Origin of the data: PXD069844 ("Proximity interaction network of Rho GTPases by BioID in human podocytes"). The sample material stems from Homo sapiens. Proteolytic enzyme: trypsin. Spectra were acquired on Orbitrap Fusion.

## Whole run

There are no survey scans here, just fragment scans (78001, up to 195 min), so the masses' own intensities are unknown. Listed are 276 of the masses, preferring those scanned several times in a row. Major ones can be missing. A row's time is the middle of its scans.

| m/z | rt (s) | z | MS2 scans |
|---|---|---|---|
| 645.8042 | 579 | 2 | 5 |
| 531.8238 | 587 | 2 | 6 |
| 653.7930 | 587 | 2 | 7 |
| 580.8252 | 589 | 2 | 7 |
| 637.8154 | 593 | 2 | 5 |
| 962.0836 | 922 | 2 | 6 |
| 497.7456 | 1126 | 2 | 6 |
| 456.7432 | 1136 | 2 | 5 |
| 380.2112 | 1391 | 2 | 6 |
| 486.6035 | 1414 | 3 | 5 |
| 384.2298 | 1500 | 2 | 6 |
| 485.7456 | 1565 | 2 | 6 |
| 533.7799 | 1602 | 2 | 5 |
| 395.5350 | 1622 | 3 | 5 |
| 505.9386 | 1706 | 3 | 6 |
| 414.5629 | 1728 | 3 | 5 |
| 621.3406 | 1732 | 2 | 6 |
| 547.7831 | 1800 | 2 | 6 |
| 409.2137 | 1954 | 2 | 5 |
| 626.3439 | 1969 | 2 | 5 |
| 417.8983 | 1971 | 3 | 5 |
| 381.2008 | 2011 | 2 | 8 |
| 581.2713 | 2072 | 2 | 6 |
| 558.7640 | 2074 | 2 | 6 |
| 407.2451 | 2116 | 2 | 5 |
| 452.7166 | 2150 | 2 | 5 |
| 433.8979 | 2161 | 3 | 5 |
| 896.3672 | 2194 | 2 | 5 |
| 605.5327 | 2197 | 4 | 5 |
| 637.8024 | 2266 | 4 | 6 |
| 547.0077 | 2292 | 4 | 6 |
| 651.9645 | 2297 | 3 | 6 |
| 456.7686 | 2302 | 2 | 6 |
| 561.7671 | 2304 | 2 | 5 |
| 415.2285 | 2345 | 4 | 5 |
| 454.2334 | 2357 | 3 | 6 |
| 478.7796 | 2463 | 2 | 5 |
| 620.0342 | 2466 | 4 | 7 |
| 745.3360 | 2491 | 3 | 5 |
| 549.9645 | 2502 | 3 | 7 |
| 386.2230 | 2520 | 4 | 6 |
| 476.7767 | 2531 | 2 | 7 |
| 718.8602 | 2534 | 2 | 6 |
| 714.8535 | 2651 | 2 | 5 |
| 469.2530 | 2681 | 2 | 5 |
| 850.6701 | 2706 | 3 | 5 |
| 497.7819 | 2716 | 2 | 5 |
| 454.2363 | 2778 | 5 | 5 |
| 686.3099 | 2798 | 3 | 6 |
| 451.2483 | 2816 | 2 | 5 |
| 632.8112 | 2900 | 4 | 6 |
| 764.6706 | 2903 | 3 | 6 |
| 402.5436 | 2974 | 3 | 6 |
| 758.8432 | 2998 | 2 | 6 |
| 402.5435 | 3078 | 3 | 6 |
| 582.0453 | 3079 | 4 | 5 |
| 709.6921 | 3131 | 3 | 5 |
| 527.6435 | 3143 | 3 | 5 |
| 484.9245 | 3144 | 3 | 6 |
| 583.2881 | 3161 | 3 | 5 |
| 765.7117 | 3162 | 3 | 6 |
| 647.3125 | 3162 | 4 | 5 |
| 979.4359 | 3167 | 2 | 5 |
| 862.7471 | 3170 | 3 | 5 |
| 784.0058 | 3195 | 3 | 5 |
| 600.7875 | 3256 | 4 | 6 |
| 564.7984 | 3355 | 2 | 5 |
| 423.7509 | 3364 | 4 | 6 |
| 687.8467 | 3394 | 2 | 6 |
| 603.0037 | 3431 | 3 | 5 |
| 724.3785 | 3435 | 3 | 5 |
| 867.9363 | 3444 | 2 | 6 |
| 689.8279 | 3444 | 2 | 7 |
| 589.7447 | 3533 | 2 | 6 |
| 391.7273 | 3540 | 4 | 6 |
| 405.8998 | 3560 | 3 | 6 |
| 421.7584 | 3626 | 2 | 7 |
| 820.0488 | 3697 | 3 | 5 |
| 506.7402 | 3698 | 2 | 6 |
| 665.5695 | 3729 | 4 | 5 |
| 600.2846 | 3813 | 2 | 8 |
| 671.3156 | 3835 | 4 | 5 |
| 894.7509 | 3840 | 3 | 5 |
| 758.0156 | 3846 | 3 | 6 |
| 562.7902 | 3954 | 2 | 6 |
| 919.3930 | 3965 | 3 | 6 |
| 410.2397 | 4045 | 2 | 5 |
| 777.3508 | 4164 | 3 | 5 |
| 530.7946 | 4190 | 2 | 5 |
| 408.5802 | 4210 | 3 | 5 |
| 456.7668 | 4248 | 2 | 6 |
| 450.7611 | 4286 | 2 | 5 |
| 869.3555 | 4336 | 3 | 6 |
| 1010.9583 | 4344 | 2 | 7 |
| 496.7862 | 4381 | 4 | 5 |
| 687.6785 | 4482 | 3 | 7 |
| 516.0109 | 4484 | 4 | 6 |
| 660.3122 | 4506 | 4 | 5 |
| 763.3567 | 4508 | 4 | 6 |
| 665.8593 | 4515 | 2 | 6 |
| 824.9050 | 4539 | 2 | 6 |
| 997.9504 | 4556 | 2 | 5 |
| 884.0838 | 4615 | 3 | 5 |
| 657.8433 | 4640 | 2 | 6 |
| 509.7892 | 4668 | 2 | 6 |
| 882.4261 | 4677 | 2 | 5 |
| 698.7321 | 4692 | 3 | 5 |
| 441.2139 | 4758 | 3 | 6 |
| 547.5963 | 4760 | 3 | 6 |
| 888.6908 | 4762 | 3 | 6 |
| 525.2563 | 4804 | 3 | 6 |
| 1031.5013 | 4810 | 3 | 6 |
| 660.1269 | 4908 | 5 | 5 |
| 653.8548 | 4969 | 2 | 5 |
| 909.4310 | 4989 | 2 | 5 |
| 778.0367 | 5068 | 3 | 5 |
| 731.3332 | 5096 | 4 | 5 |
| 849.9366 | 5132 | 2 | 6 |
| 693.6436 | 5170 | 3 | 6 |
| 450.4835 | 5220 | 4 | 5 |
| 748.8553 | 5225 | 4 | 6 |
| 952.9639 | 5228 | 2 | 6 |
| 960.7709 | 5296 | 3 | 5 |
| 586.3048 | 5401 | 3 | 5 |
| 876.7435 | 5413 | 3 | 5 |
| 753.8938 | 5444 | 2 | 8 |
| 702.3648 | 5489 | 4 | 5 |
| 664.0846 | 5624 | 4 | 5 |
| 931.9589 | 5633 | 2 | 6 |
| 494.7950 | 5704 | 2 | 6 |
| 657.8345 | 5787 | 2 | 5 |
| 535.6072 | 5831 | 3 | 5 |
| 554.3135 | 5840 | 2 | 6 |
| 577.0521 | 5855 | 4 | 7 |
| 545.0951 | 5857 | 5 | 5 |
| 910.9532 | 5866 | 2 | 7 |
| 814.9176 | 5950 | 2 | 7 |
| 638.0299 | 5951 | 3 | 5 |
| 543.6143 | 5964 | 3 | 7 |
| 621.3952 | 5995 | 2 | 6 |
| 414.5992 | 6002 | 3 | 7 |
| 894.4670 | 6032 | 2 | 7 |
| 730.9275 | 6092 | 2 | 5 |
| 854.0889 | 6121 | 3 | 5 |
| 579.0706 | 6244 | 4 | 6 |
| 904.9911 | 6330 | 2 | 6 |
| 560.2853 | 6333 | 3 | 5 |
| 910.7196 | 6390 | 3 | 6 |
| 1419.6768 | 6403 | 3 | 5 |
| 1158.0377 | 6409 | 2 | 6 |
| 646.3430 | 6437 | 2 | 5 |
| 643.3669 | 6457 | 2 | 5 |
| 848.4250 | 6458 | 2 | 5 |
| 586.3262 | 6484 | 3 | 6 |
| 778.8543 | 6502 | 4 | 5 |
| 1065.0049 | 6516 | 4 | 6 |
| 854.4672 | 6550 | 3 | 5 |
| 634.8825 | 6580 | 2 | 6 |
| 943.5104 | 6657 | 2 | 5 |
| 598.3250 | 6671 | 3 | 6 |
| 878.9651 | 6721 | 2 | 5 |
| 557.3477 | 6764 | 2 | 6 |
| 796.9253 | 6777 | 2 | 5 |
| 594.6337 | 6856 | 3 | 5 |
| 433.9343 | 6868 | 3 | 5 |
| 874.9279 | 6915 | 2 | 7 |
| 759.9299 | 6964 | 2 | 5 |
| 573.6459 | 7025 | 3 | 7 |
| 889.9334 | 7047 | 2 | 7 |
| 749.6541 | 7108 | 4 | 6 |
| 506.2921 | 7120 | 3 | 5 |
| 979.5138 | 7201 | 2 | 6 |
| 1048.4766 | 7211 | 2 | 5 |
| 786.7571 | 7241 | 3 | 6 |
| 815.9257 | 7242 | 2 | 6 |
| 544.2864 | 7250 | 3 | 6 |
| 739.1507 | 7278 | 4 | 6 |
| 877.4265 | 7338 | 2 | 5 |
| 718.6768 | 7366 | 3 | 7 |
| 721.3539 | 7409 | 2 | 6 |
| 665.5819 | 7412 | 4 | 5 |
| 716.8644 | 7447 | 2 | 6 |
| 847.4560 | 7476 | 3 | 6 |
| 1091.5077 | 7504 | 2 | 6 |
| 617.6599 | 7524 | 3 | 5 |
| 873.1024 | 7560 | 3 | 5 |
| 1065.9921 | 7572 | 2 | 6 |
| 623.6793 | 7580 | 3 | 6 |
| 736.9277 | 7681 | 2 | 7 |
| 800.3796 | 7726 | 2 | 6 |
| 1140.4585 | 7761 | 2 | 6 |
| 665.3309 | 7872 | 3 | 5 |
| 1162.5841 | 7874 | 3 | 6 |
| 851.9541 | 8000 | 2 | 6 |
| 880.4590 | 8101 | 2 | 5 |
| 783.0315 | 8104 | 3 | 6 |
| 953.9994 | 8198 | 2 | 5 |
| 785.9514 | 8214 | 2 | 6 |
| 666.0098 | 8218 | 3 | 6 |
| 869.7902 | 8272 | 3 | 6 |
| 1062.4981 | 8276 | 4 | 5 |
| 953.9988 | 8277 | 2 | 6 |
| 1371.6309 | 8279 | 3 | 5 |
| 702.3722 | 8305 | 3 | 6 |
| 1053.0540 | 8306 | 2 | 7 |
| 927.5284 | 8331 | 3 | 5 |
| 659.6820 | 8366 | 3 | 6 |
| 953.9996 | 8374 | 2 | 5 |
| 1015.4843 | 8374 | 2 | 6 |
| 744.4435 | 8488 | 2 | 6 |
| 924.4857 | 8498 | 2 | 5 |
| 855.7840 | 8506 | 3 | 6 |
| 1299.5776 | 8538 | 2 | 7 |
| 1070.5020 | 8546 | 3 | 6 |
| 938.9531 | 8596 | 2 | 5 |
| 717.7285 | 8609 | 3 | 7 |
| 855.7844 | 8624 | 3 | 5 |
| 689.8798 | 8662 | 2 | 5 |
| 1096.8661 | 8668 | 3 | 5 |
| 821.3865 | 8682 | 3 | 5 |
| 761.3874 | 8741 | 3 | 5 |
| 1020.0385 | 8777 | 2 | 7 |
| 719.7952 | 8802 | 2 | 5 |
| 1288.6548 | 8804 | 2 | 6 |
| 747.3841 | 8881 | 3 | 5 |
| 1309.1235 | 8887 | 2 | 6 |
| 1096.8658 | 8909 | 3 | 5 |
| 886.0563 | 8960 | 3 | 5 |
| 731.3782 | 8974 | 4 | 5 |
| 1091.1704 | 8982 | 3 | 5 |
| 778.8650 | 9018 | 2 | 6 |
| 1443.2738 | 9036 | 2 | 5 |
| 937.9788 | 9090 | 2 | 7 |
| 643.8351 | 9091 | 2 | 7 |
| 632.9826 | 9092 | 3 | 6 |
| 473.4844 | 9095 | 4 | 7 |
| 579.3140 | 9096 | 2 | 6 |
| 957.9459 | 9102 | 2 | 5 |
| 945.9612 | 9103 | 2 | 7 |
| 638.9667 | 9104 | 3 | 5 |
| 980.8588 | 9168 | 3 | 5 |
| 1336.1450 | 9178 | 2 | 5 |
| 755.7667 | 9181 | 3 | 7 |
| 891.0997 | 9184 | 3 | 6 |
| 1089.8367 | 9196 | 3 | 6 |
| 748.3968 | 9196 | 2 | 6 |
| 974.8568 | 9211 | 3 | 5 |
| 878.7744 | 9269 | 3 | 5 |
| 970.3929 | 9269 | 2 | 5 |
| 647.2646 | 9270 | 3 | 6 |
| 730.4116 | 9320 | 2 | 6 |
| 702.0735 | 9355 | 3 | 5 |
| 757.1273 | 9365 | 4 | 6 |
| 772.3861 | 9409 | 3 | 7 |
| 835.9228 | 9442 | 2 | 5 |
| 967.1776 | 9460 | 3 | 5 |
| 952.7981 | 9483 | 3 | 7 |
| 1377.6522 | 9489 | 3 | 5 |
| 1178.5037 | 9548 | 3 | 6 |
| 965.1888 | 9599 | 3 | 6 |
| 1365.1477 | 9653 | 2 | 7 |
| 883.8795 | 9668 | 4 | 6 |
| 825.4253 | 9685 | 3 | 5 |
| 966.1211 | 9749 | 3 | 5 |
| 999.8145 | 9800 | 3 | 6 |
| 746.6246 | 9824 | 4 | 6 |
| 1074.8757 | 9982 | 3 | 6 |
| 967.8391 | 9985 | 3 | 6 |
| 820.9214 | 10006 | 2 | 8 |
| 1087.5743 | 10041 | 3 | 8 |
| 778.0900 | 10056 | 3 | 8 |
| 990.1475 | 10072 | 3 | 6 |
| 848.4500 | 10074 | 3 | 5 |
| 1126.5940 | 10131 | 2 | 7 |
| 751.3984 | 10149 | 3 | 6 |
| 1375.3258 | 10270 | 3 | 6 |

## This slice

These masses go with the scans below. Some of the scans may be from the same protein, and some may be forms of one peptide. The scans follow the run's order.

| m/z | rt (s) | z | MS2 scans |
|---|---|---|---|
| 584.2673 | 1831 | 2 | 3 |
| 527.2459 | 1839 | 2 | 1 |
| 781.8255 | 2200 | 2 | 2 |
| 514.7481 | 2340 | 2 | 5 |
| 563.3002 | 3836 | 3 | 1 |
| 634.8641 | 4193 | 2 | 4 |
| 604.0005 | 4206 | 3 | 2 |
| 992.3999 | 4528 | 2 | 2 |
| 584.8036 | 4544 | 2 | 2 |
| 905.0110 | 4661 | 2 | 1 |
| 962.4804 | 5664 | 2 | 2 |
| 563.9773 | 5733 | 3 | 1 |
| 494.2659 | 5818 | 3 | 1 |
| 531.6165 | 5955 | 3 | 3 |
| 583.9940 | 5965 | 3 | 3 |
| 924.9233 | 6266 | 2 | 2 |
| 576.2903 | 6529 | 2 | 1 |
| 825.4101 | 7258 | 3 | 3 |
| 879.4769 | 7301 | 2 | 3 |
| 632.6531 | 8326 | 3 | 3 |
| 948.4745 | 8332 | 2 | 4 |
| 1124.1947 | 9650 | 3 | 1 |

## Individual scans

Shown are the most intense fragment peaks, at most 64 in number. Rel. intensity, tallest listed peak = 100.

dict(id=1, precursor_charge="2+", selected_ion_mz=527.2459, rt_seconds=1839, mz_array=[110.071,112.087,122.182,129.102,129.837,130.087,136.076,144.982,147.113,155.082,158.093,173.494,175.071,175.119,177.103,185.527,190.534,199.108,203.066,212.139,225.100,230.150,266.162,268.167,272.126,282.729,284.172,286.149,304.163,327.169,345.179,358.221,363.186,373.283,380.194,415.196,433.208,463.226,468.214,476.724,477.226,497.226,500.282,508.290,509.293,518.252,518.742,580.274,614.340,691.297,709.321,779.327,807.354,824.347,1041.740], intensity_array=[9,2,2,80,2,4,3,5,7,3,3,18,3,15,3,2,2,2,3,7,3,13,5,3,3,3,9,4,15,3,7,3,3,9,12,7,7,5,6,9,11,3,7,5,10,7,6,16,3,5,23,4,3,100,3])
Identified fragments: 824.347 -> y6 | 709.321 -> y5 | 580.274 -> y4 | 304.163 -> y2 | 175.119 -> y1 | 230.150 -> b2 | 477.226 -> y7^2 M+1 | 476.724 -> y7^2 | 212.139 -> b2-H2O | 433.208 -> y3 | 415.196 -> y3-H2O | 345.179 -> b3 | 518.742 -> prec-NH3^2 | 468.214 -> y7-NH3^2 | 691.297 -> y5-H2O | 286.149 -> y2-H2O | 327.169 -> b3-H2O | 158.093 -> y1-NH3 | 112.087 -> imm. R-NH3
Call: TKDEFEER (0.99)
From: Eukaryotic translation initiation factor 5B (EIF5B, O60841)

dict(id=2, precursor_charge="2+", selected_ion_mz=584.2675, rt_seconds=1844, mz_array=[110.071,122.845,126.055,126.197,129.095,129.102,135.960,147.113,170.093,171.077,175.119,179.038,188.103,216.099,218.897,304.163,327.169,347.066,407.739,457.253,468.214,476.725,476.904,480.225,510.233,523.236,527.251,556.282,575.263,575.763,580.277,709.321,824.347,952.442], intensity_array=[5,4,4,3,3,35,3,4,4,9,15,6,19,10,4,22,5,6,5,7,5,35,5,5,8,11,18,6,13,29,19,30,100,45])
Against scan 1, this peptide measures about 114.04 Da heavier. Shared peaks include that scan's y1, y2, y4, y5, y6 and y7^2.
Identified fragments: 824.347 -> y6 | 952.442 -> y7 | 476.725 -> y7^2 | 709.321 -> y5 | 575.763 -> prec-NH3^2 | 304.163 -> y2 | 188.103 -> a2 | 580.277 -> y4 | 527.251 -> y8^2 | 175.119 -> y1 | 575.263 -> prec-H2O^2 | 216.099 -> b2 | 327.169 -> b3-NH3 | 468.214 -> y7-NH3^2
Call: NTKDEFEER (0.99)
From: Eukaryotic translation initiation factor 5B (EIF5B, O60841)

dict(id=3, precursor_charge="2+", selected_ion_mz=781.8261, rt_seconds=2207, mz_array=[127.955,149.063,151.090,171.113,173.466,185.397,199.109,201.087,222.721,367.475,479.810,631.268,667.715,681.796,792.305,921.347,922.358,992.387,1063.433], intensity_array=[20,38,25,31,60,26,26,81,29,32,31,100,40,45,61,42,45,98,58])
Identified fragments: 631.268 -> y12^2 | 992.387 -> y9 | 201.087 -> b2 | 792.305 -> y7 | 1063.433 -> y10 | 681.796 -> y13^2 | 922.358 -> y8 M+1 | 921.347 -> y8 | 171.113 -> int TP-CO | 199.109 -> int TP
Call: AETPTAAEDDNEGDK (0.90)
From: Eukaryotic translation initiation factor 5B (EIF5B, O60841)

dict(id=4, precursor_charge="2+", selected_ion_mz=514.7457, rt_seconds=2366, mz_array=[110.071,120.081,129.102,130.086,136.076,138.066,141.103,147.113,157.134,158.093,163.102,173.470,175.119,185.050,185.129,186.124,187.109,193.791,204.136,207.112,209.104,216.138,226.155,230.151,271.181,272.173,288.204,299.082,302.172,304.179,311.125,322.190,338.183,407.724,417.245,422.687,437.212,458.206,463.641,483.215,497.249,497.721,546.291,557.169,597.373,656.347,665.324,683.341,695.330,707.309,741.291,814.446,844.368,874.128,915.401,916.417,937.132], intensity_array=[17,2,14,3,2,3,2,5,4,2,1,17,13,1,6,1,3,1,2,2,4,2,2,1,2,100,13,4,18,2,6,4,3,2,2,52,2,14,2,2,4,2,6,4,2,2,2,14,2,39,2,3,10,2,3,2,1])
Identified fragments: 422.687 -> y6^2 | 707.309 -> y5 | 110.071 -> imm. H | 458.206 -> y7^2 | 288.204 -> y2 | 175.119 -> y1 | 844.368 -> y6 | 546.291 -> y4 | 185.129 -> b2 | 157.134 -> a2 | 209.104 -> int AH | 322.190 -> b3 | 557.169 -> int HC(cm)EE | 299.082 -> int HC(cm) | 915.401 -> y7 | 304.179 -> b3-H2O | 417.245 -> y3 | 158.093 -> y1-NH3 | 271.181 -> y2-NH3 | 741.291 -> b6
Call: LAHC(cm)EELR (0.99)
From: Eukaryotic translation initiation factor 5B (EIF5B, O60841)

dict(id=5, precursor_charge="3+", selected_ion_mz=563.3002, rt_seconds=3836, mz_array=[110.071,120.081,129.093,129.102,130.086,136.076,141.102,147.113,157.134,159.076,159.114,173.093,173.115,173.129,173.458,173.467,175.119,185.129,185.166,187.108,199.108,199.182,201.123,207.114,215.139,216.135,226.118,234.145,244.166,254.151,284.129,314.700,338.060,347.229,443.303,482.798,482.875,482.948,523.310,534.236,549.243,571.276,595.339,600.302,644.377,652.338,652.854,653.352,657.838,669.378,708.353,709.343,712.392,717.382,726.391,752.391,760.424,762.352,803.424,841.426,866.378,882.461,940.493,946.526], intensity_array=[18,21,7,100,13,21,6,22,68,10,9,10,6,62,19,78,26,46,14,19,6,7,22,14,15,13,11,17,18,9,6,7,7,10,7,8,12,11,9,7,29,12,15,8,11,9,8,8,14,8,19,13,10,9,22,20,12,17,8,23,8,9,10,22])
Identified fragments: 129.102 -> y1-H2O | 157.134 -> a2 | 185.129 -> b2 | 946.526 -> y8 | 147.113 -> y1 | 752.391 -> y14^2 | 708.353 -> y13-NH3^2 | 234.145 -> y2 | 215.139 -> y4-NH3^2 | 130.086 -> y1-NH3 | 216.135 -> y2-H2O | 760.424 -> y7 | 347.229 -> y3
Call: ALAENSGVK(cm)ANEVISK (0.40); or another sequence or form (0.60)
From: T-complex protein 1 subunit theta (CCT8, P50990), if the peptide is right

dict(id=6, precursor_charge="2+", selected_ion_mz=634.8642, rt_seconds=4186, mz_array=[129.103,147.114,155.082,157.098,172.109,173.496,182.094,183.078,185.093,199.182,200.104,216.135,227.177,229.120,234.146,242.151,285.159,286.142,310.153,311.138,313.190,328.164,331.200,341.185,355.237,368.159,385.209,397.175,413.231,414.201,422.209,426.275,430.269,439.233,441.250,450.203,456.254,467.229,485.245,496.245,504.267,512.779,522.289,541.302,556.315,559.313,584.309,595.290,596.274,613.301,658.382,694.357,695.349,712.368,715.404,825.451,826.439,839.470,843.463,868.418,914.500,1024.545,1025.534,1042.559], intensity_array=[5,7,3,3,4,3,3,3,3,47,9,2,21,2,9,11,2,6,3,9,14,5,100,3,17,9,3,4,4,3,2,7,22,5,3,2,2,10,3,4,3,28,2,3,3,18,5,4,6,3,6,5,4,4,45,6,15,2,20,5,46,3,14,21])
Identified fragments: 331.200 -> y3 | 199.182 -> a2 | 914.500 -> y9 | 715.404 -> y7 | 512.779 -> y10-H2O^2 | 430.269 -> y4 | 1042.559 -> y10 | 227.177 -> b2 | 843.463 -> y8 | 559.313 -> y5 | 355.237 -> b3 | 826.439 -> y8-NH3 | 313.190 -> y3-H2O | 1025.534 -> y10-NH3 | 242.151 -> int LQ | 200.104 -> int QA | 234.146 -> y2 | 147.114 -> y1 | 426.275 -> b4 | 658.382 -> y6 | 825.451 -> y8-H2O | 286.142 -> int GVE | 328.164 -> int QAQ | 129.103 -> y1-H2O | 413.231 -> y8-H2O^2 | 172.109 -> int QA-CO | 385.209 -> int GVEV | 1024.545 -> y10-H2O | 185.093 -> int PS | 414.201 -> int QGVE | 541.302 -> y5-H2O | 157.098 -> int GV | 441.250 -> int LQAQ | 839.470 -> b8 | 285.159 -> int QGV | 216.135 -> y2-H2O | 229.120 -> int VE
Call: LLQAQGVEVPSK (0.99)
From: Eukaryotic translation initiation factor 5B (EIF5B, O60841)

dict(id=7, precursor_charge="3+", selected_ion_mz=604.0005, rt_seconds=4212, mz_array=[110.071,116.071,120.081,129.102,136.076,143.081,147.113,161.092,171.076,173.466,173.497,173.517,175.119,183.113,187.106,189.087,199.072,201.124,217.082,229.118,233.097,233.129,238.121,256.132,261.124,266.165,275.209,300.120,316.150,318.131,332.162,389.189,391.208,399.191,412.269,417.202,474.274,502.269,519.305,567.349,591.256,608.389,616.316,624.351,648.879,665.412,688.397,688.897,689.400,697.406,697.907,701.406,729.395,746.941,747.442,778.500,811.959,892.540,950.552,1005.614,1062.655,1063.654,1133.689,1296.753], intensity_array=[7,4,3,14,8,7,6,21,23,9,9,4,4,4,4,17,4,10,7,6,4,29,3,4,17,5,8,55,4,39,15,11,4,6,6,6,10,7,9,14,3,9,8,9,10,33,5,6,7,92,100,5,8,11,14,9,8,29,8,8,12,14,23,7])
Identified fragments: 697.907 -> y13^2 M+1 | 697.406 -> y13^2 | 300.120 -> b3-H2O | 318.131 -> b3 | 665.412 -> y6 | 892.540 -> y8 | 233.129 -> int PY-CO | 1133.689 -> y11 | 171.076 -> b2-H2O | 161.092 -> a2 | 261.124 -> int PY | 189.087 -> b2 | 332.162 -> int PYA | 747.442 -> y14^2 M+1 | 129.102 -> y1-H2O | 567.349 -> y11^2 | 1063.654 -> y10 M+1 | 1062.655 -> y10 | 746.941 -> y14^2 | 648.879 -> y12^2 | 201.124 -> int EV-CO | 778.500 -> y7 | 608.389 -> y5 | 136.076 -> imm. Y | 275.209 -> y2 | 616.316 -> int PYAGIN | 1005.614 -> y9 | 1296.753 -> y12 | 502.269 -> int PYAGI | 217.082 -> int SE | 110.071 -> imm. H | 689.400 -> y13-NH3^2 M+1 | 688.897 -> y13-NH3^2 | 412.269 -> y3 | 147.113 -> y1 | 229.118 -> int EV | 417.202 -> b4 | 399.191 -> b4-H2O | 266.165 -> int HK | 316.150 -> int SEV | 391.208 -> int GPVH | 199.072 -> int SE-H2O
Call: TSEVPYAGINIGPVHKK (0.99)
From: Eukaryotic translation initiation factor 5B (EIF5B, O60841)

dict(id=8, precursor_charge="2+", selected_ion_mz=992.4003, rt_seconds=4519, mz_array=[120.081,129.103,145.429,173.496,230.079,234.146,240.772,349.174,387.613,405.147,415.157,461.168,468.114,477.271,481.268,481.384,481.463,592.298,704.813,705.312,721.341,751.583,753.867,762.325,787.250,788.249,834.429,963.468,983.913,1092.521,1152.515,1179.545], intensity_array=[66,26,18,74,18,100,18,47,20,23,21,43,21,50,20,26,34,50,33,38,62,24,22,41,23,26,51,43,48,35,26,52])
Identified fragments: 234.146 -> y2 | 120.081 -> imm. F | 721.341 -> y6 | 1179.545 -> y10 | 834.429 -> y7 | 592.298 -> y5 | 477.271 -> y4 | 349.174 -> y3 | 963.468 -> y8 | 461.168 -> b4 | 762.325 -> y13^2 | 705.312 -> y12^2 M+1 | 1092.521 -> y9 | 704.813 -> y12^2 | 788.249 -> b7-NH3 | 129.103 -> y1-H2O | 787.250 -> b7-H2O | 230.079 -> int DN
Call: (pyro)-QSFDDNDSEELEDKDSK (0.99)
From: Eukaryotic translation initiation factor 5B (EIF5B, O60841)

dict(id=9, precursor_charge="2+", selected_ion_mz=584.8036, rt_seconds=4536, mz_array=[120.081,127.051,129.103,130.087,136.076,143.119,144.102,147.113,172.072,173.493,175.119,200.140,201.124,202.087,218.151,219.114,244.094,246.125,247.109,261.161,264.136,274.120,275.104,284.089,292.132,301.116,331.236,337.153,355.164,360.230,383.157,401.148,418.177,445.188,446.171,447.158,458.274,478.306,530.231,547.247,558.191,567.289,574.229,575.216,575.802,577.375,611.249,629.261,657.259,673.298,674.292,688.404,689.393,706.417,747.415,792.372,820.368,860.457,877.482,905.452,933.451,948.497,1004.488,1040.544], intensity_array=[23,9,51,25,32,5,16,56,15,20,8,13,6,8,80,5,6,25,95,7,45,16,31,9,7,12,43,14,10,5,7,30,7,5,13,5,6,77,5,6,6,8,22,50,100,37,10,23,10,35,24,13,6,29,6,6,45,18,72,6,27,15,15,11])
Identified fragments: 575.802 -> prec-H2O^2 | 218.151 -> y2 | 478.306 -> y4 | 877.482 -> y8 | 147.113 -> y1 | 129.103 -> y1-H2O | 575.216 -> b5-NH3 | 264.136 -> a2 | 820.368 -> b7-H2O | 331.236 -> y3 | 577.375 -> y5 | 673.298 -> b6-H2O | 136.076 -> imm. Y | 275.104 -> b2-NH3 | 706.417 -> y6 | 933.451 -> b8-H2O | 130.087 -> y1-NH3 | 120.081 -> imm. F | 574.229 -> b5-H2O | 860.457 -> y8-NH3 | 274.120 -> b2-H2O | 172.072 -> int GN | 1004.488 -> b9-H2O | 200.140 -> y2-H2O | 446.171 -> b4-NH3 | 688.404 -> y6-H2O | 301.116 -> int GNE | 1040.544 -> y9 | 292.132 -> b2 | 261.161 -> int FL | 689.393 -> y6-NH3 | 201.124 -> y2-NH3 | 244.094 -> int NE | 360.230 -> int VFL | 445.188 -> b4-H2O
Call: QYGNEVFLAK (0.99)
From: T-complex protein 1 subunit theta (CCT8, P50990)

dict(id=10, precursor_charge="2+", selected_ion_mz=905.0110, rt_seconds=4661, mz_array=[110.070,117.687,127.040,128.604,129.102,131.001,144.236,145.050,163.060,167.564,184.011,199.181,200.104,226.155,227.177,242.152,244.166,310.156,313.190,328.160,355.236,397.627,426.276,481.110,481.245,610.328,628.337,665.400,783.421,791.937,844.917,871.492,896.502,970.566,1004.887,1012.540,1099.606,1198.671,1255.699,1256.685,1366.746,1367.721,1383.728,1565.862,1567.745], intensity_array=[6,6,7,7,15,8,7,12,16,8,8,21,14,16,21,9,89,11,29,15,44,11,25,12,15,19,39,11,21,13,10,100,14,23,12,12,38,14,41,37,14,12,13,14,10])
Against scan 6, the neutral mass is about 540.29 Da heavier. The peaks in common include scan 6's b2, b3 and b4. Shifted by that mass: scan 6's y3 to 871.492 (y8 here), y4 to 970.566 (y9 here), y5 to 1099.606 (y10 here), y6 to 1198.671 (y11 here), y7 to 1255.699 (y12 here).
Identified fragments: 871.492 -> y8 | 244.166 -> y2 | 355.236 -> b3 | 1255.699 -> y12 | 628.337 -> int PSKDSL | 1099.606 -> y10 | 313.190 -> int LQA | 426.276 -> b4 | 970.566 -> y9 | 227.177 -> b2 | 199.181 -> a2 | 783.421 -> b15^2 | 226.155 -> y2-H2O | 129.102 -> y1-H2O | 1198.671 -> y11 | 896.502 -> prec-NH3^2 | 1565.862 -> b15 | 200.104 -> int QA | 1366.746 -> y13-NH3 | 791.937 -> y15^2 | 1383.728 -> y13 | 242.152 -> int LQ
Call: LLQAQGVEVPSKDSLPK (0.99)
From: Eukaryotic translation initiation factor 5B (EIF5B, O60841)

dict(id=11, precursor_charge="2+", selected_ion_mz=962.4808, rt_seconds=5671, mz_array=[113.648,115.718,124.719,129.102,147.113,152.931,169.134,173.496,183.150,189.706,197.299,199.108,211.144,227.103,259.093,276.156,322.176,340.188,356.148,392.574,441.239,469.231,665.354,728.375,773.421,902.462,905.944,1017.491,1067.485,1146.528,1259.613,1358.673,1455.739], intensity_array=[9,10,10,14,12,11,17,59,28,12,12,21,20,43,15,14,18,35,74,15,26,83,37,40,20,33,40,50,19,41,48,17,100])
Identified fragments: 1455.739 -> y12 | 469.231 -> b4 | 356.148 -> int PEE | 1017.491 -> y8 | 1259.613 -> y10 | 227.103 -> int PE | 1146.528 -> y9 | 905.944 -> y15^2 | 728.375 -> y12^2 | 665.354 -> b6 | 340.188 -> b3 | 902.462 -> y7 | 183.150 -> a2 | 441.239 -> a4 | 199.108 -> int PE-CO | 211.144 -> b2 | 773.421 -> y6 | 322.176 -> b3-H2O | 1358.673 -> y11 | 259.093 -> int EE | 129.102 -> y1-H2O | 276.156 -> y2 | 147.113 -> y1
Call: LPEEPVLEDEQQQLEK (0.99)
From: Intersectin-1 (ITSN1, Q15811)

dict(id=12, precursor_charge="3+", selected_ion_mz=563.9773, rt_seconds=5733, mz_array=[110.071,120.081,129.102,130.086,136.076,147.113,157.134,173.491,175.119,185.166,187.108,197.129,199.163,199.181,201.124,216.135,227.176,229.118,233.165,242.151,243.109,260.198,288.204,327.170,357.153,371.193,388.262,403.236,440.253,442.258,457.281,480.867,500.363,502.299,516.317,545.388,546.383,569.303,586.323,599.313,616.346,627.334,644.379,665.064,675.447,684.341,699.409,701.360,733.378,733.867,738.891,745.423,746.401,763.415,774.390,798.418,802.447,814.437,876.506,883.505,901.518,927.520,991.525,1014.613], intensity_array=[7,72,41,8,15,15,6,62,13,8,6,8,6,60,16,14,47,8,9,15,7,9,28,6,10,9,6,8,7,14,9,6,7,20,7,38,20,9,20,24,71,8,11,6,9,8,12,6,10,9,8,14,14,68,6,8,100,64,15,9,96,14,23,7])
Identified fragments: 120.081 -> imm. F | 616.346 -> y5 | 763.415 -> y6 | 814.437 -> b7 | 129.102 -> y1-H2O | 599.313 -> y5-NH3 | 991.525 -> y8 | 502.299 -> y4 | 586.323 -> b5 | 147.113 -> y1 | 876.506 -> y7 | 216.135 -> b2 | 927.520 -> b8 | 699.409 -> b6 | 357.153 -> int NNQ | 569.303 -> b5-NH3 | 260.198 -> y2 | 371.193 -> int LQE | 457.281 -> b4 | 130.086 -> y1-NH3 | 440.253 -> b4-NH3 | 388.262 -> y3
Call: SKLQEIDIFNNQLK (0.99)
From: Intersectin-1 (ITSN1, Q15811)

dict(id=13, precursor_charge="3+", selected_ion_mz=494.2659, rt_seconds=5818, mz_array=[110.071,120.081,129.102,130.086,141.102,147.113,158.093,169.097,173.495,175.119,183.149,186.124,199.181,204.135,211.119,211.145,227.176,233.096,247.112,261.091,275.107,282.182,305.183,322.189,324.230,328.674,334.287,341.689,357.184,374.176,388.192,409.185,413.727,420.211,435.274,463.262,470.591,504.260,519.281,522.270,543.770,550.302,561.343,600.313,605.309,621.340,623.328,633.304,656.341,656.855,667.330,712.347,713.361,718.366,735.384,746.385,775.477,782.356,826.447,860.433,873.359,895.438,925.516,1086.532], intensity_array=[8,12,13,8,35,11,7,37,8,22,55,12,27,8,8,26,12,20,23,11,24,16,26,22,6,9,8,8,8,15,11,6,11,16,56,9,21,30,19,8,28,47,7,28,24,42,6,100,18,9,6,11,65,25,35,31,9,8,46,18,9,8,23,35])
Identified fragments: 713.361 -> y7 | 826.447 -> y8 | 169.097 -> b2 | 141.102 -> a2 | 1086.532 -> y10 | 543.770 -> y10^2 | 600.313 -> y11^2 | 305.183 -> y3 | 925.516 -> y9 | 470.591 -> y13^3 | 519.281 -> y5 | 656.341 -> y6 | 282.182 -> b3 | 420.211 -> y4 | 374.176 -> int IC(cm)V | 129.102 -> y1-H2O | 186.124 -> y2-H2O | 413.727 -> y8^2 | 147.113 -> y1 | 388.192 -> int IIC(cm) | 328.674 -> y6^2 | 463.262 -> y9^2 | 656.855 -> y12^2 | 204.135 -> y2 | 110.071 -> imm. H | 130.086 -> y1-NH3 | 357.184 -> y7^2 | 409.185 -> int GHVD | 324.230 -> int PII
Call: APIIC(cm)VLGHVDTGK (0.99)
From: Eukaryotic translation initiation factor 5B (EIF5B, O60841)
Probable second peptide in the scan: ARFEELNADLFR [z=3] - 175.119 -> y1 | 322.189 -> y2 | 435.274 -> y3 | 504.260 -> b4 | 550.302 -> y4 | 621.340 -> y5 | 633.304 -> b5 | 735.384 -> y6 | 746.385 -> b6 | 860.433 -> b7

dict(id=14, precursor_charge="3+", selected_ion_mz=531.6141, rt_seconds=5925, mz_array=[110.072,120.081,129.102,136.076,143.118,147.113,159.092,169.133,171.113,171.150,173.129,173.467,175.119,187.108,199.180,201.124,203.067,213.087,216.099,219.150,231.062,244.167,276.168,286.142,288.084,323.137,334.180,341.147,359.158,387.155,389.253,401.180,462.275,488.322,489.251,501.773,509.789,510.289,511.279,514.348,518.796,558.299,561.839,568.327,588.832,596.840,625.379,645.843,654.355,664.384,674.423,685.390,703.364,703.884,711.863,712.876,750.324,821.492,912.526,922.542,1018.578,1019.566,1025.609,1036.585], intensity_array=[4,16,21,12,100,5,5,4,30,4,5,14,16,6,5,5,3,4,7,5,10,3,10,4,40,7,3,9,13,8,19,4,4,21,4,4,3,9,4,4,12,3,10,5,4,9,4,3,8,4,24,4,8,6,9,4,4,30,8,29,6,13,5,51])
Identified fragments: 143.118 -> a2 | 1036.585 -> y8 | 288.084 -> int DDG | 821.492 -> y6 | 171.113 -> b2 | 922.542 -> y7 | 674.423 -> y5 | 488.322 -> y4 | 389.253 -> y3 | 175.119 -> y1 | 120.081 -> imm. F | 1019.566 -> y8-NH3 | 518.796 -> y8^2 | 276.168 -> y2 | 231.062 -> int DD | 596.840 -> y10^2 | 711.863 -> y12^2 | 387.155 -> int VDDG | 654.355 -> y11^2 | 216.099 -> int NT | 1018.578 -> y8-H2O | 568.327 -> y9^2 | 286.142 -> b3 | 334.180 -> int FK(cm) | 645.843 -> y11-NH3^2 | 509.789 -> y8-H2O^2 | 203.067 -> int DD-CO
Call: AVDDGVNTFK(cm)VLTR (0.75); or another sequence or form (0.25)
From: T-complex protein 1 subunit theta (CCT8, P50990), if the peptide is right

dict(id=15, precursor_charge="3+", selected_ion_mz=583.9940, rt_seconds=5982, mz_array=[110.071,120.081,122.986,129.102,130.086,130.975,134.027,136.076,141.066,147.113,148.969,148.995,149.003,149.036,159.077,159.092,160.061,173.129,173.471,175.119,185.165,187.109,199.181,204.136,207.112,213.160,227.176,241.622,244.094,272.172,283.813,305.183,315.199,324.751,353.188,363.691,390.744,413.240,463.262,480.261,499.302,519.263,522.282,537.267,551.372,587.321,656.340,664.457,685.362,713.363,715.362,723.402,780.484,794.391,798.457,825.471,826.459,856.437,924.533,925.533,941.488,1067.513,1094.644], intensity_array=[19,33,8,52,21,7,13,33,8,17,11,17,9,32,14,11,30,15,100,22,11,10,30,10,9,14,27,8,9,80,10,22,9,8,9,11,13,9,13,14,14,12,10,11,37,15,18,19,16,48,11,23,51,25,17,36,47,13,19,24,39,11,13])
Relative to scan 13, this peptide measures about 269.18 Da heavier. Recurring here: that scan's y1, y2, y3, y6, y7, y8 and y9^2. Shifted by that mass: that scan's b3 to 551.372 (b5 here).
Identified fragments: 129.102 -> y1-H2O | 713.363 -> y7 | 826.459 -> y8 | 551.372 -> b5 | 825.471 -> b7 | 723.402 -> b13^2 | 305.183 -> y3 | 130.086 -> y1-NH3 | 924.533 -> b8 | 110.071 -> imm. H | 664.457 -> b6 | 656.340 -> y6 | 147.113 -> y1 | 1094.644 -> b10 | 463.262 -> y9^2 | 187.109 -> y2-NH3 | 204.136 -> y2 | 413.240 -> b7^2
Call: LRAPIIC(cm)VLGHVDTGK (0.99)
From: Eukaryotic translation initiation factor 5B (EIF5B, O60841)

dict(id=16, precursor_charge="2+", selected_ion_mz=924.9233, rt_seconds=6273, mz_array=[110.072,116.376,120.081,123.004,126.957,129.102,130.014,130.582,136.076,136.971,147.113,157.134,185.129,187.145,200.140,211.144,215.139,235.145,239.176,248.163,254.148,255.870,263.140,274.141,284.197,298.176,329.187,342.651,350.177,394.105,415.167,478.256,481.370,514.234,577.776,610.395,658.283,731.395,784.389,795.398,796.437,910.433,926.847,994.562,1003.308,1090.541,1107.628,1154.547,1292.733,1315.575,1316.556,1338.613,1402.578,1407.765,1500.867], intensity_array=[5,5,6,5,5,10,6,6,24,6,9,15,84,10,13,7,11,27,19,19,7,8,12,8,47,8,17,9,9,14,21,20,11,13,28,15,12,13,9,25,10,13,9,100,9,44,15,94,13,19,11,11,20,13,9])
Identified fragments: 1154.547 -> y10 | 185.129 -> b2 | 284.197 -> b3 | 1090.541 -> y10-CH4SO | 577.776 -> y10^2 | 235.145 -> int VY-CO | 795.398 -> y7 | 136.076 -> imm. Y | 1402.578 -> y12 | 478.256 -> y4 | 1315.575 -> y11 | 248.163 -> y2 | 157.134 -> a2 | 731.395 -> y7-CH4SO | 910.433 -> y8 | 263.140 -> int VY | 658.283 -> y11^2 | 215.139 -> int IT | 129.102 -> y1-H2O | 187.145 -> int IT-CO | 147.113 -> y1 | 120.081 -> imm. F
Call: IAVYSC(cm)PFDGM(ox)ITETK (0.99)
From: T-complex protein 1 subunit theta (CCT8, P50990)

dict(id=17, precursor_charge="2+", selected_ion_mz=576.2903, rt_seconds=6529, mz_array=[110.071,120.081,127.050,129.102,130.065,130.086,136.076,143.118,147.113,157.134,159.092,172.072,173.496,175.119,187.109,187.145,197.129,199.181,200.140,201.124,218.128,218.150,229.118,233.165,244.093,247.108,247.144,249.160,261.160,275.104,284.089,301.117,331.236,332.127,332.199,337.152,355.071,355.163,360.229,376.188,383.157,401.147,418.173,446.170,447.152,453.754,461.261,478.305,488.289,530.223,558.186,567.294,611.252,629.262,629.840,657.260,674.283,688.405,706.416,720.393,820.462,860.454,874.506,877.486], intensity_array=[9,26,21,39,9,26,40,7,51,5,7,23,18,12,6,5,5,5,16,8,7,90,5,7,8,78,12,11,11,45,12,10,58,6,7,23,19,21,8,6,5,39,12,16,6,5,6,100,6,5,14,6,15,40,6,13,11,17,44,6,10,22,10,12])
Relative to scan 9, the neutral mass is about 17.03 Da lighter. The peaks in common include scan 9's y1, y2, y3, y4, y6 and y8. Shifted by that mass: that scan's b2 to 275.104.
Identified fragments: 478.305 -> y4 | 218.150 -> y2 | 247.108 -> a2 | 331.236 -> y3 | 147.113 -> y1 | 275.104 -> b2 | 706.416 -> y6 | 136.076 -> imm. Y | 129.102 -> y1-H2O | 130.086 -> y1-NH3 | 120.081 -> imm. F | 172.072 -> int GN | 860.454 -> y8-NH3 | 688.405 -> y6-H2O | 200.140 -> y2-H2O | 446.170 -> b4 | 558.186 -> b5-NH3 | 657.260 -> b6-NH3 | 877.486 -> y8 | 418.173 -> a4 | 247.144 -> int VF | 674.283 -> b6 | 261.160 -> int FL | 301.117 -> int GNE | 820.462 -> y7 | 201.124 -> y2-NH3 | 360.229 -> int VFL | 244.093 -> int NE | 332.199 -> int FLA | 233.165 -> int FL-CO | 332.127 -> b3 | 376.188 -> int EVF | 567.294 -> prec-H2O^2 | 229.118 -> int EV
Call: (pyro)-QYGNEVFLAK (0.99)
From: T-complex protein 1 subunit theta (CCT8, P50990)

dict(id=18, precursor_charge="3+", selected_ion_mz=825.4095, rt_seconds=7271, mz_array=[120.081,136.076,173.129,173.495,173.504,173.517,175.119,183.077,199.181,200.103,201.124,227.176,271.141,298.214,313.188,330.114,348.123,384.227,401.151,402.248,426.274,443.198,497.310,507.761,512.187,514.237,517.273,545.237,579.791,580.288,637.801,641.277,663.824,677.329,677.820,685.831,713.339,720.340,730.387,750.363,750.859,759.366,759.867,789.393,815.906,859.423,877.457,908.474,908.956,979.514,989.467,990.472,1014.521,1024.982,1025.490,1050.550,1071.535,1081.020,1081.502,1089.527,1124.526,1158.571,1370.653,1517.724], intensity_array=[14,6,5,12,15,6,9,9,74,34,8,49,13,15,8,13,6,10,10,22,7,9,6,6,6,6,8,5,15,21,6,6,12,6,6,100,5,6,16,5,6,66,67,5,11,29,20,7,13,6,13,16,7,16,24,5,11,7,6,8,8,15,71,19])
Identified fragments: 685.831 -> y12^2 | 199.181 -> a2 | 1370.653 -> y12 | 759.867 -> y13^2 M+1 | 759.366 -> y13^2 | 227.176 -> b2 | 200.103 -> int AQ | 859.423 -> y15^2 | 1025.490 -> y18^2 M+1 | 402.248 -> y3 | 580.288 -> y10^2 M+1 | 877.457 -> y7 | 1517.724 -> y13 | 730.387 -> y6 | 1024.982 -> y18^2 | 1158.571 -> y10 | 298.214 -> b3 | 579.791 -> y10^2 | 120.081 -> imm. F | 271.141 -> int AQA | 330.114 -> int C(cm)VS-H2O | 989.467 -> y17^2 | 908.956 -> y16^2 | 815.906 -> y14^2 | 1071.535 -> y9 | 384.227 -> int IAQA | 175.119 -> y1 | 517.273 -> y4 | 313.188 -> int IAQ | 201.124 -> int SI | 1124.526 -> y20^2 | 1014.521 -> y8 | 426.274 -> b4 | 507.761 -> y8^2 | 750.859 -> y13-NH3^2 | 497.310 -> b5 | 348.123 -> int C(cm)VS | 750.363 -> y13-H2O^2 | 173.129 -> int SI-CO
Call: LIAQAC(cm)VSIFPDSGHFNVDNIR (0.99)
From: T-complex protein 1 subunit theta (CCT8, P50990)

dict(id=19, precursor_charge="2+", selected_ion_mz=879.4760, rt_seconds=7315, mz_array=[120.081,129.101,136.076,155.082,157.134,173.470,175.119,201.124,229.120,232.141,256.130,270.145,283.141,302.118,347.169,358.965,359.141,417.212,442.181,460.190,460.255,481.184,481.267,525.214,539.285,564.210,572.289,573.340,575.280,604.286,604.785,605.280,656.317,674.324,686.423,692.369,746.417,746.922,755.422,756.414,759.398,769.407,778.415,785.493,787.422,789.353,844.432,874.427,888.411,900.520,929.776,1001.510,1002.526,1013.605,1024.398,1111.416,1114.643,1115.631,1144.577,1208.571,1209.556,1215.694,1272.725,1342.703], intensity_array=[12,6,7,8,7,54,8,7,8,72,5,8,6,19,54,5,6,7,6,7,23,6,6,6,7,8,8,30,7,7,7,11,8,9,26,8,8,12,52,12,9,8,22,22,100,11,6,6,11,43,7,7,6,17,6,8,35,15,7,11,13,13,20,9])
Identified fragments: 787.422 -> y15^2 | 232.141 -> y2 | 347.169 -> y3 | 755.422 -> y15-CH4SO^2 | 900.520 -> y8 | 1114.643 -> y10 | 573.340 -> y5 | 686.423 -> y6 | 460.255 -> y4 | 785.493 -> y7 | 778.415 -> y15-H2O^2 | 1272.725 -> y12 | 302.118 -> int PGM(ox) | 1013.605 -> y9 | 1215.694 -> y11 | 229.120 -> int ID | 175.119 -> y1 | 155.082 -> int PG | 460.190 -> int PGM(ox)GT | 201.124 -> int ID-CO | 157.134 -> a2 | 359.141 -> int PGM(ox)G
Call: ALPGM(ox)GTTIDVILIN(deam)GR (0.98)
From: Eukaryotic translation initiation factor 5B (EIF5B, O60841)

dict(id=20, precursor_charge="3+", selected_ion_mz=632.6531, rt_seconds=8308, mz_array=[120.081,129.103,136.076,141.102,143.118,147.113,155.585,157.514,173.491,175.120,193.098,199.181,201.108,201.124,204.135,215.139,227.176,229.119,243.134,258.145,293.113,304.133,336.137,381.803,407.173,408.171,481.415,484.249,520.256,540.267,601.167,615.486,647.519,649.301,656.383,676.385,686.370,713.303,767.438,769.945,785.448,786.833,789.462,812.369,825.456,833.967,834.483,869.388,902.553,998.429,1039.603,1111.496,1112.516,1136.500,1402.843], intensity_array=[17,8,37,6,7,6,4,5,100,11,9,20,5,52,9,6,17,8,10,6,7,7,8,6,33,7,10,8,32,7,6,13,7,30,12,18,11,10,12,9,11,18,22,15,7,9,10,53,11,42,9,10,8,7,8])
Identified fragments: 869.388 -> y7 | 998.429 -> y8 | 136.076 -> imm. Y | 407.173 -> y3 | 520.256 -> y4 | 649.301 -> y5 | 812.369 -> y6 | 767.438 -> b8-H2O | 785.448 -> b8 | 175.120 -> y1 | 686.370 -> b7 | 1111.496 -> y9 | 336.137 -> y2 | 143.118 -> a2 | 258.145 -> int GLS
Call: IGLSVSEVIEGYEIAC(cm)R (0.98)
From: T-complex protein 1 subunit theta (CCT8, P50990)

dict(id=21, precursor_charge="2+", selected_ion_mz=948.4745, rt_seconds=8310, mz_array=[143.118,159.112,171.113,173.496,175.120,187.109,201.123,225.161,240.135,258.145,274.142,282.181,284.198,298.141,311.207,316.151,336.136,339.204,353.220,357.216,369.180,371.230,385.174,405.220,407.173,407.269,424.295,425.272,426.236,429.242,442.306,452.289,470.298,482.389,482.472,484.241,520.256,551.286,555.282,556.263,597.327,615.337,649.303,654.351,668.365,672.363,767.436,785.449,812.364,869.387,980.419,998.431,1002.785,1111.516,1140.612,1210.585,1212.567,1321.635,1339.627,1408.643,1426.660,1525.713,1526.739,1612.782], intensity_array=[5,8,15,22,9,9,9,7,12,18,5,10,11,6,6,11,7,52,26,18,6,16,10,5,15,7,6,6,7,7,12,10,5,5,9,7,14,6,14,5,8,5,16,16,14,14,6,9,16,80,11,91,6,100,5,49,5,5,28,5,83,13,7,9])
Same neutral mass as scan 20, at another charge and at about the same time. Recurring here: scan 20's y2, y3, y4, y5, y6, y7, y8 and y9.
Identified fragments: 1111.516 -> y9 | 998.431 -> y8 | 1426.660 -> y12 | 869.387 -> y7 | 1210.585 -> y10 | 1339.627 -> y11 | 353.220 -> b4-H2O | 357.216 -> int GLSV | 258.145 -> int GLS | 649.303 -> y5 | 812.364 -> y6 | 371.230 -> b4 | 407.173 -> y3 | 171.113 -> b2 | 520.256 -> y4 | 668.365 -> b7-H2O | 240.135 -> int GLS-H2O | 442.306 -> a5 | 316.151 -> int VSE | 284.198 -> b3 | 980.419 -> y8-H2O | 452.289 -> b5-H2O | 201.123 -> int LS | 785.449 -> b8 | 187.109 -> int SV | 175.120 -> y1 | 159.112 -> int SV-CO | 336.136 -> y2 | 767.436 -> b8-H2O | 298.141 -> int VSE-H2O | 1408.643 -> y12-H2O | 143.118 -> a2 | 470.298 -> b5 | 274.142 -> int SVS | 556.263 -> y9^2
Call: IGLSVSEVIEGYEIAC(cm)R (0.99)
From: T-complex protein 1 subunit theta (CCT8, P50990)

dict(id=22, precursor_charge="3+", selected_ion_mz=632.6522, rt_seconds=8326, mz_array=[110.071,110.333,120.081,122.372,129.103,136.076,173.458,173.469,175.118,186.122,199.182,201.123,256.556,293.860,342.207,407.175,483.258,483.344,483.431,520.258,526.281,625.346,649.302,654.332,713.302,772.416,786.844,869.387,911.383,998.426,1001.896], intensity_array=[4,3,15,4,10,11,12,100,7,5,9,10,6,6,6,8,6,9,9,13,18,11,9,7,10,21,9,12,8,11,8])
Same neutral mass as scan 21, in a different charge state and at about the same time. The peaks in common include scan 21's y1, y3, y4, y5, y7 and y8.
Identified fragments: 520.258 -> y4 | 869.387 -> y7 | 136.076 -> imm. Y | 998.426 -> y8 | 649.302 -> y5 | 407.175 -> y3 | 175.118 -> y1
Call: IGLSVSEVIEGYEIAC(cm)R (0.90)
From: T-complex protein 1 subunit theta (CCT8, P50990)

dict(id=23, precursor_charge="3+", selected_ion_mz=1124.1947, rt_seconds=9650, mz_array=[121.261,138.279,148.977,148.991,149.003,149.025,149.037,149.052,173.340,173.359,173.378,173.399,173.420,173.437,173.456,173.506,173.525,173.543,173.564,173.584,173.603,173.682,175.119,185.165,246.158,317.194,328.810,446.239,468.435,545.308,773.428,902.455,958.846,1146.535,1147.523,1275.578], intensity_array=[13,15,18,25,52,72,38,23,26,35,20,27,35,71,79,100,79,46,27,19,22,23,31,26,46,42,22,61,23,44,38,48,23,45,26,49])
Identified fragments: 446.239 -> y4 | 1275.578 -> y11 | 902.455 -> y8 | 246.158 -> y2 | 1146.535 -> y10 | 545.308 -> y5 | 317.194 -> y3 | 175.119 -> y1 | 185.165 -> a2
Call: VIPISLFDDTSYTSNDDVLEDEEDIVEAAR (0.90)
From: Eukaryotic translation initiation factor 2-alpha kinase 3 (EIF2AK3, Q9NZJ5)

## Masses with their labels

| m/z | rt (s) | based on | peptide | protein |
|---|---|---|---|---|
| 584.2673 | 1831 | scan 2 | NTKDEFEER | EIF5B |
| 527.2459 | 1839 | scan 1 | TKDEFEER | EIF5B |
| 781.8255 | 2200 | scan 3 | AETPTAAEDDNEGDK | EIF5B |
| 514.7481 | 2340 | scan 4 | LAHC(cm)EELR | EIF5B |
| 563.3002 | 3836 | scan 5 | ALAENSGVK(cm)ANEVISK (only a guess) | CCT8, if the peptide is right |
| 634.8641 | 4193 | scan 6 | LLQAQGVEVPSK | EIF5B |
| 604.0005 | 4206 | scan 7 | TSEVPYAGINIGPVHKK | EIF5B |
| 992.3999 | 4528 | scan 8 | (pyro)-QSFDDNDSEELEDKDSK | EIF5B |
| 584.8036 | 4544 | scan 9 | QYGNEVFLAK | CCT8 |
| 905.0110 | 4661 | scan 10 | LLQAQGVEVPSKDSLPK | EIF5B |
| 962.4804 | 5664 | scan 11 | LPEEPVLEDEQQQLEK | ITSN1 |
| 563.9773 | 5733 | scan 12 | SKLQEIDIFNNQLK | ITSN1 |
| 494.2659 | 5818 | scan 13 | APIIC(cm)VLGHVDTGK | EIF5B |
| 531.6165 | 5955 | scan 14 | AVDDGVNTFK(cm)VLTR (uncertain) | CCT8, if the peptide is right |
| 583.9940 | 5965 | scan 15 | LRAPIIC(cm)VLGHVDTGK | EIF5B |
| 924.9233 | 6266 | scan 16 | IAVYSC(cm)PFDGM(ox)ITETK | CCT8 |
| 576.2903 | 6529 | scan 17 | (pyro)-QYGNEVFLAK | CCT8 |
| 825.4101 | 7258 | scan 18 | LIAQAC(cm)VSIFPDSGHFNVDNIR | CCT8 |
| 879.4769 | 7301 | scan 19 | ALPGM(ox)GTTIDVILIN(deam)GR | EIF5B |
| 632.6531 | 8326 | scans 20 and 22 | IGLSVSEVIEGYEIAC(cm)R | CCT8 |
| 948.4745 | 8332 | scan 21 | IGLSVSEVIEGYEIAC(cm)R | CCT8 |
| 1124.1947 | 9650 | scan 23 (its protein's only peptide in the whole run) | VIPISLFDDTSYTSNDDVLEDEEDIVEAAR | EIF2AK3 (rests on one peptide) |

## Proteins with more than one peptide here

- Scans 1, 2, 3, 4, 6, 7, 8, 10, 13, 15 and 19: 11 peptides of Eukaryotic translation initiation factor 5B (EIF5B, O60841). These scans cover residues 106-122, 299-313, 425-441, 629-644, 782-790, 850-857, 865-881 and 1000-1016 of its 1220 residues.
- Scans 9, 16, 17, 18, 20, 21 and 22: 4 peptides of T-complex protein 1 subunit theta (CCT8, P50990). These scans cover residues 121-137, 172-203 and 239-254 of its 548 residues. Scans 5 and 14 may belong here too.
- Scans 11 and 12: 2 peptides of Intersectin-1 (ITSN1, Q15811). These scans cover residues 329-344 and 595-608 of its 1721 residues.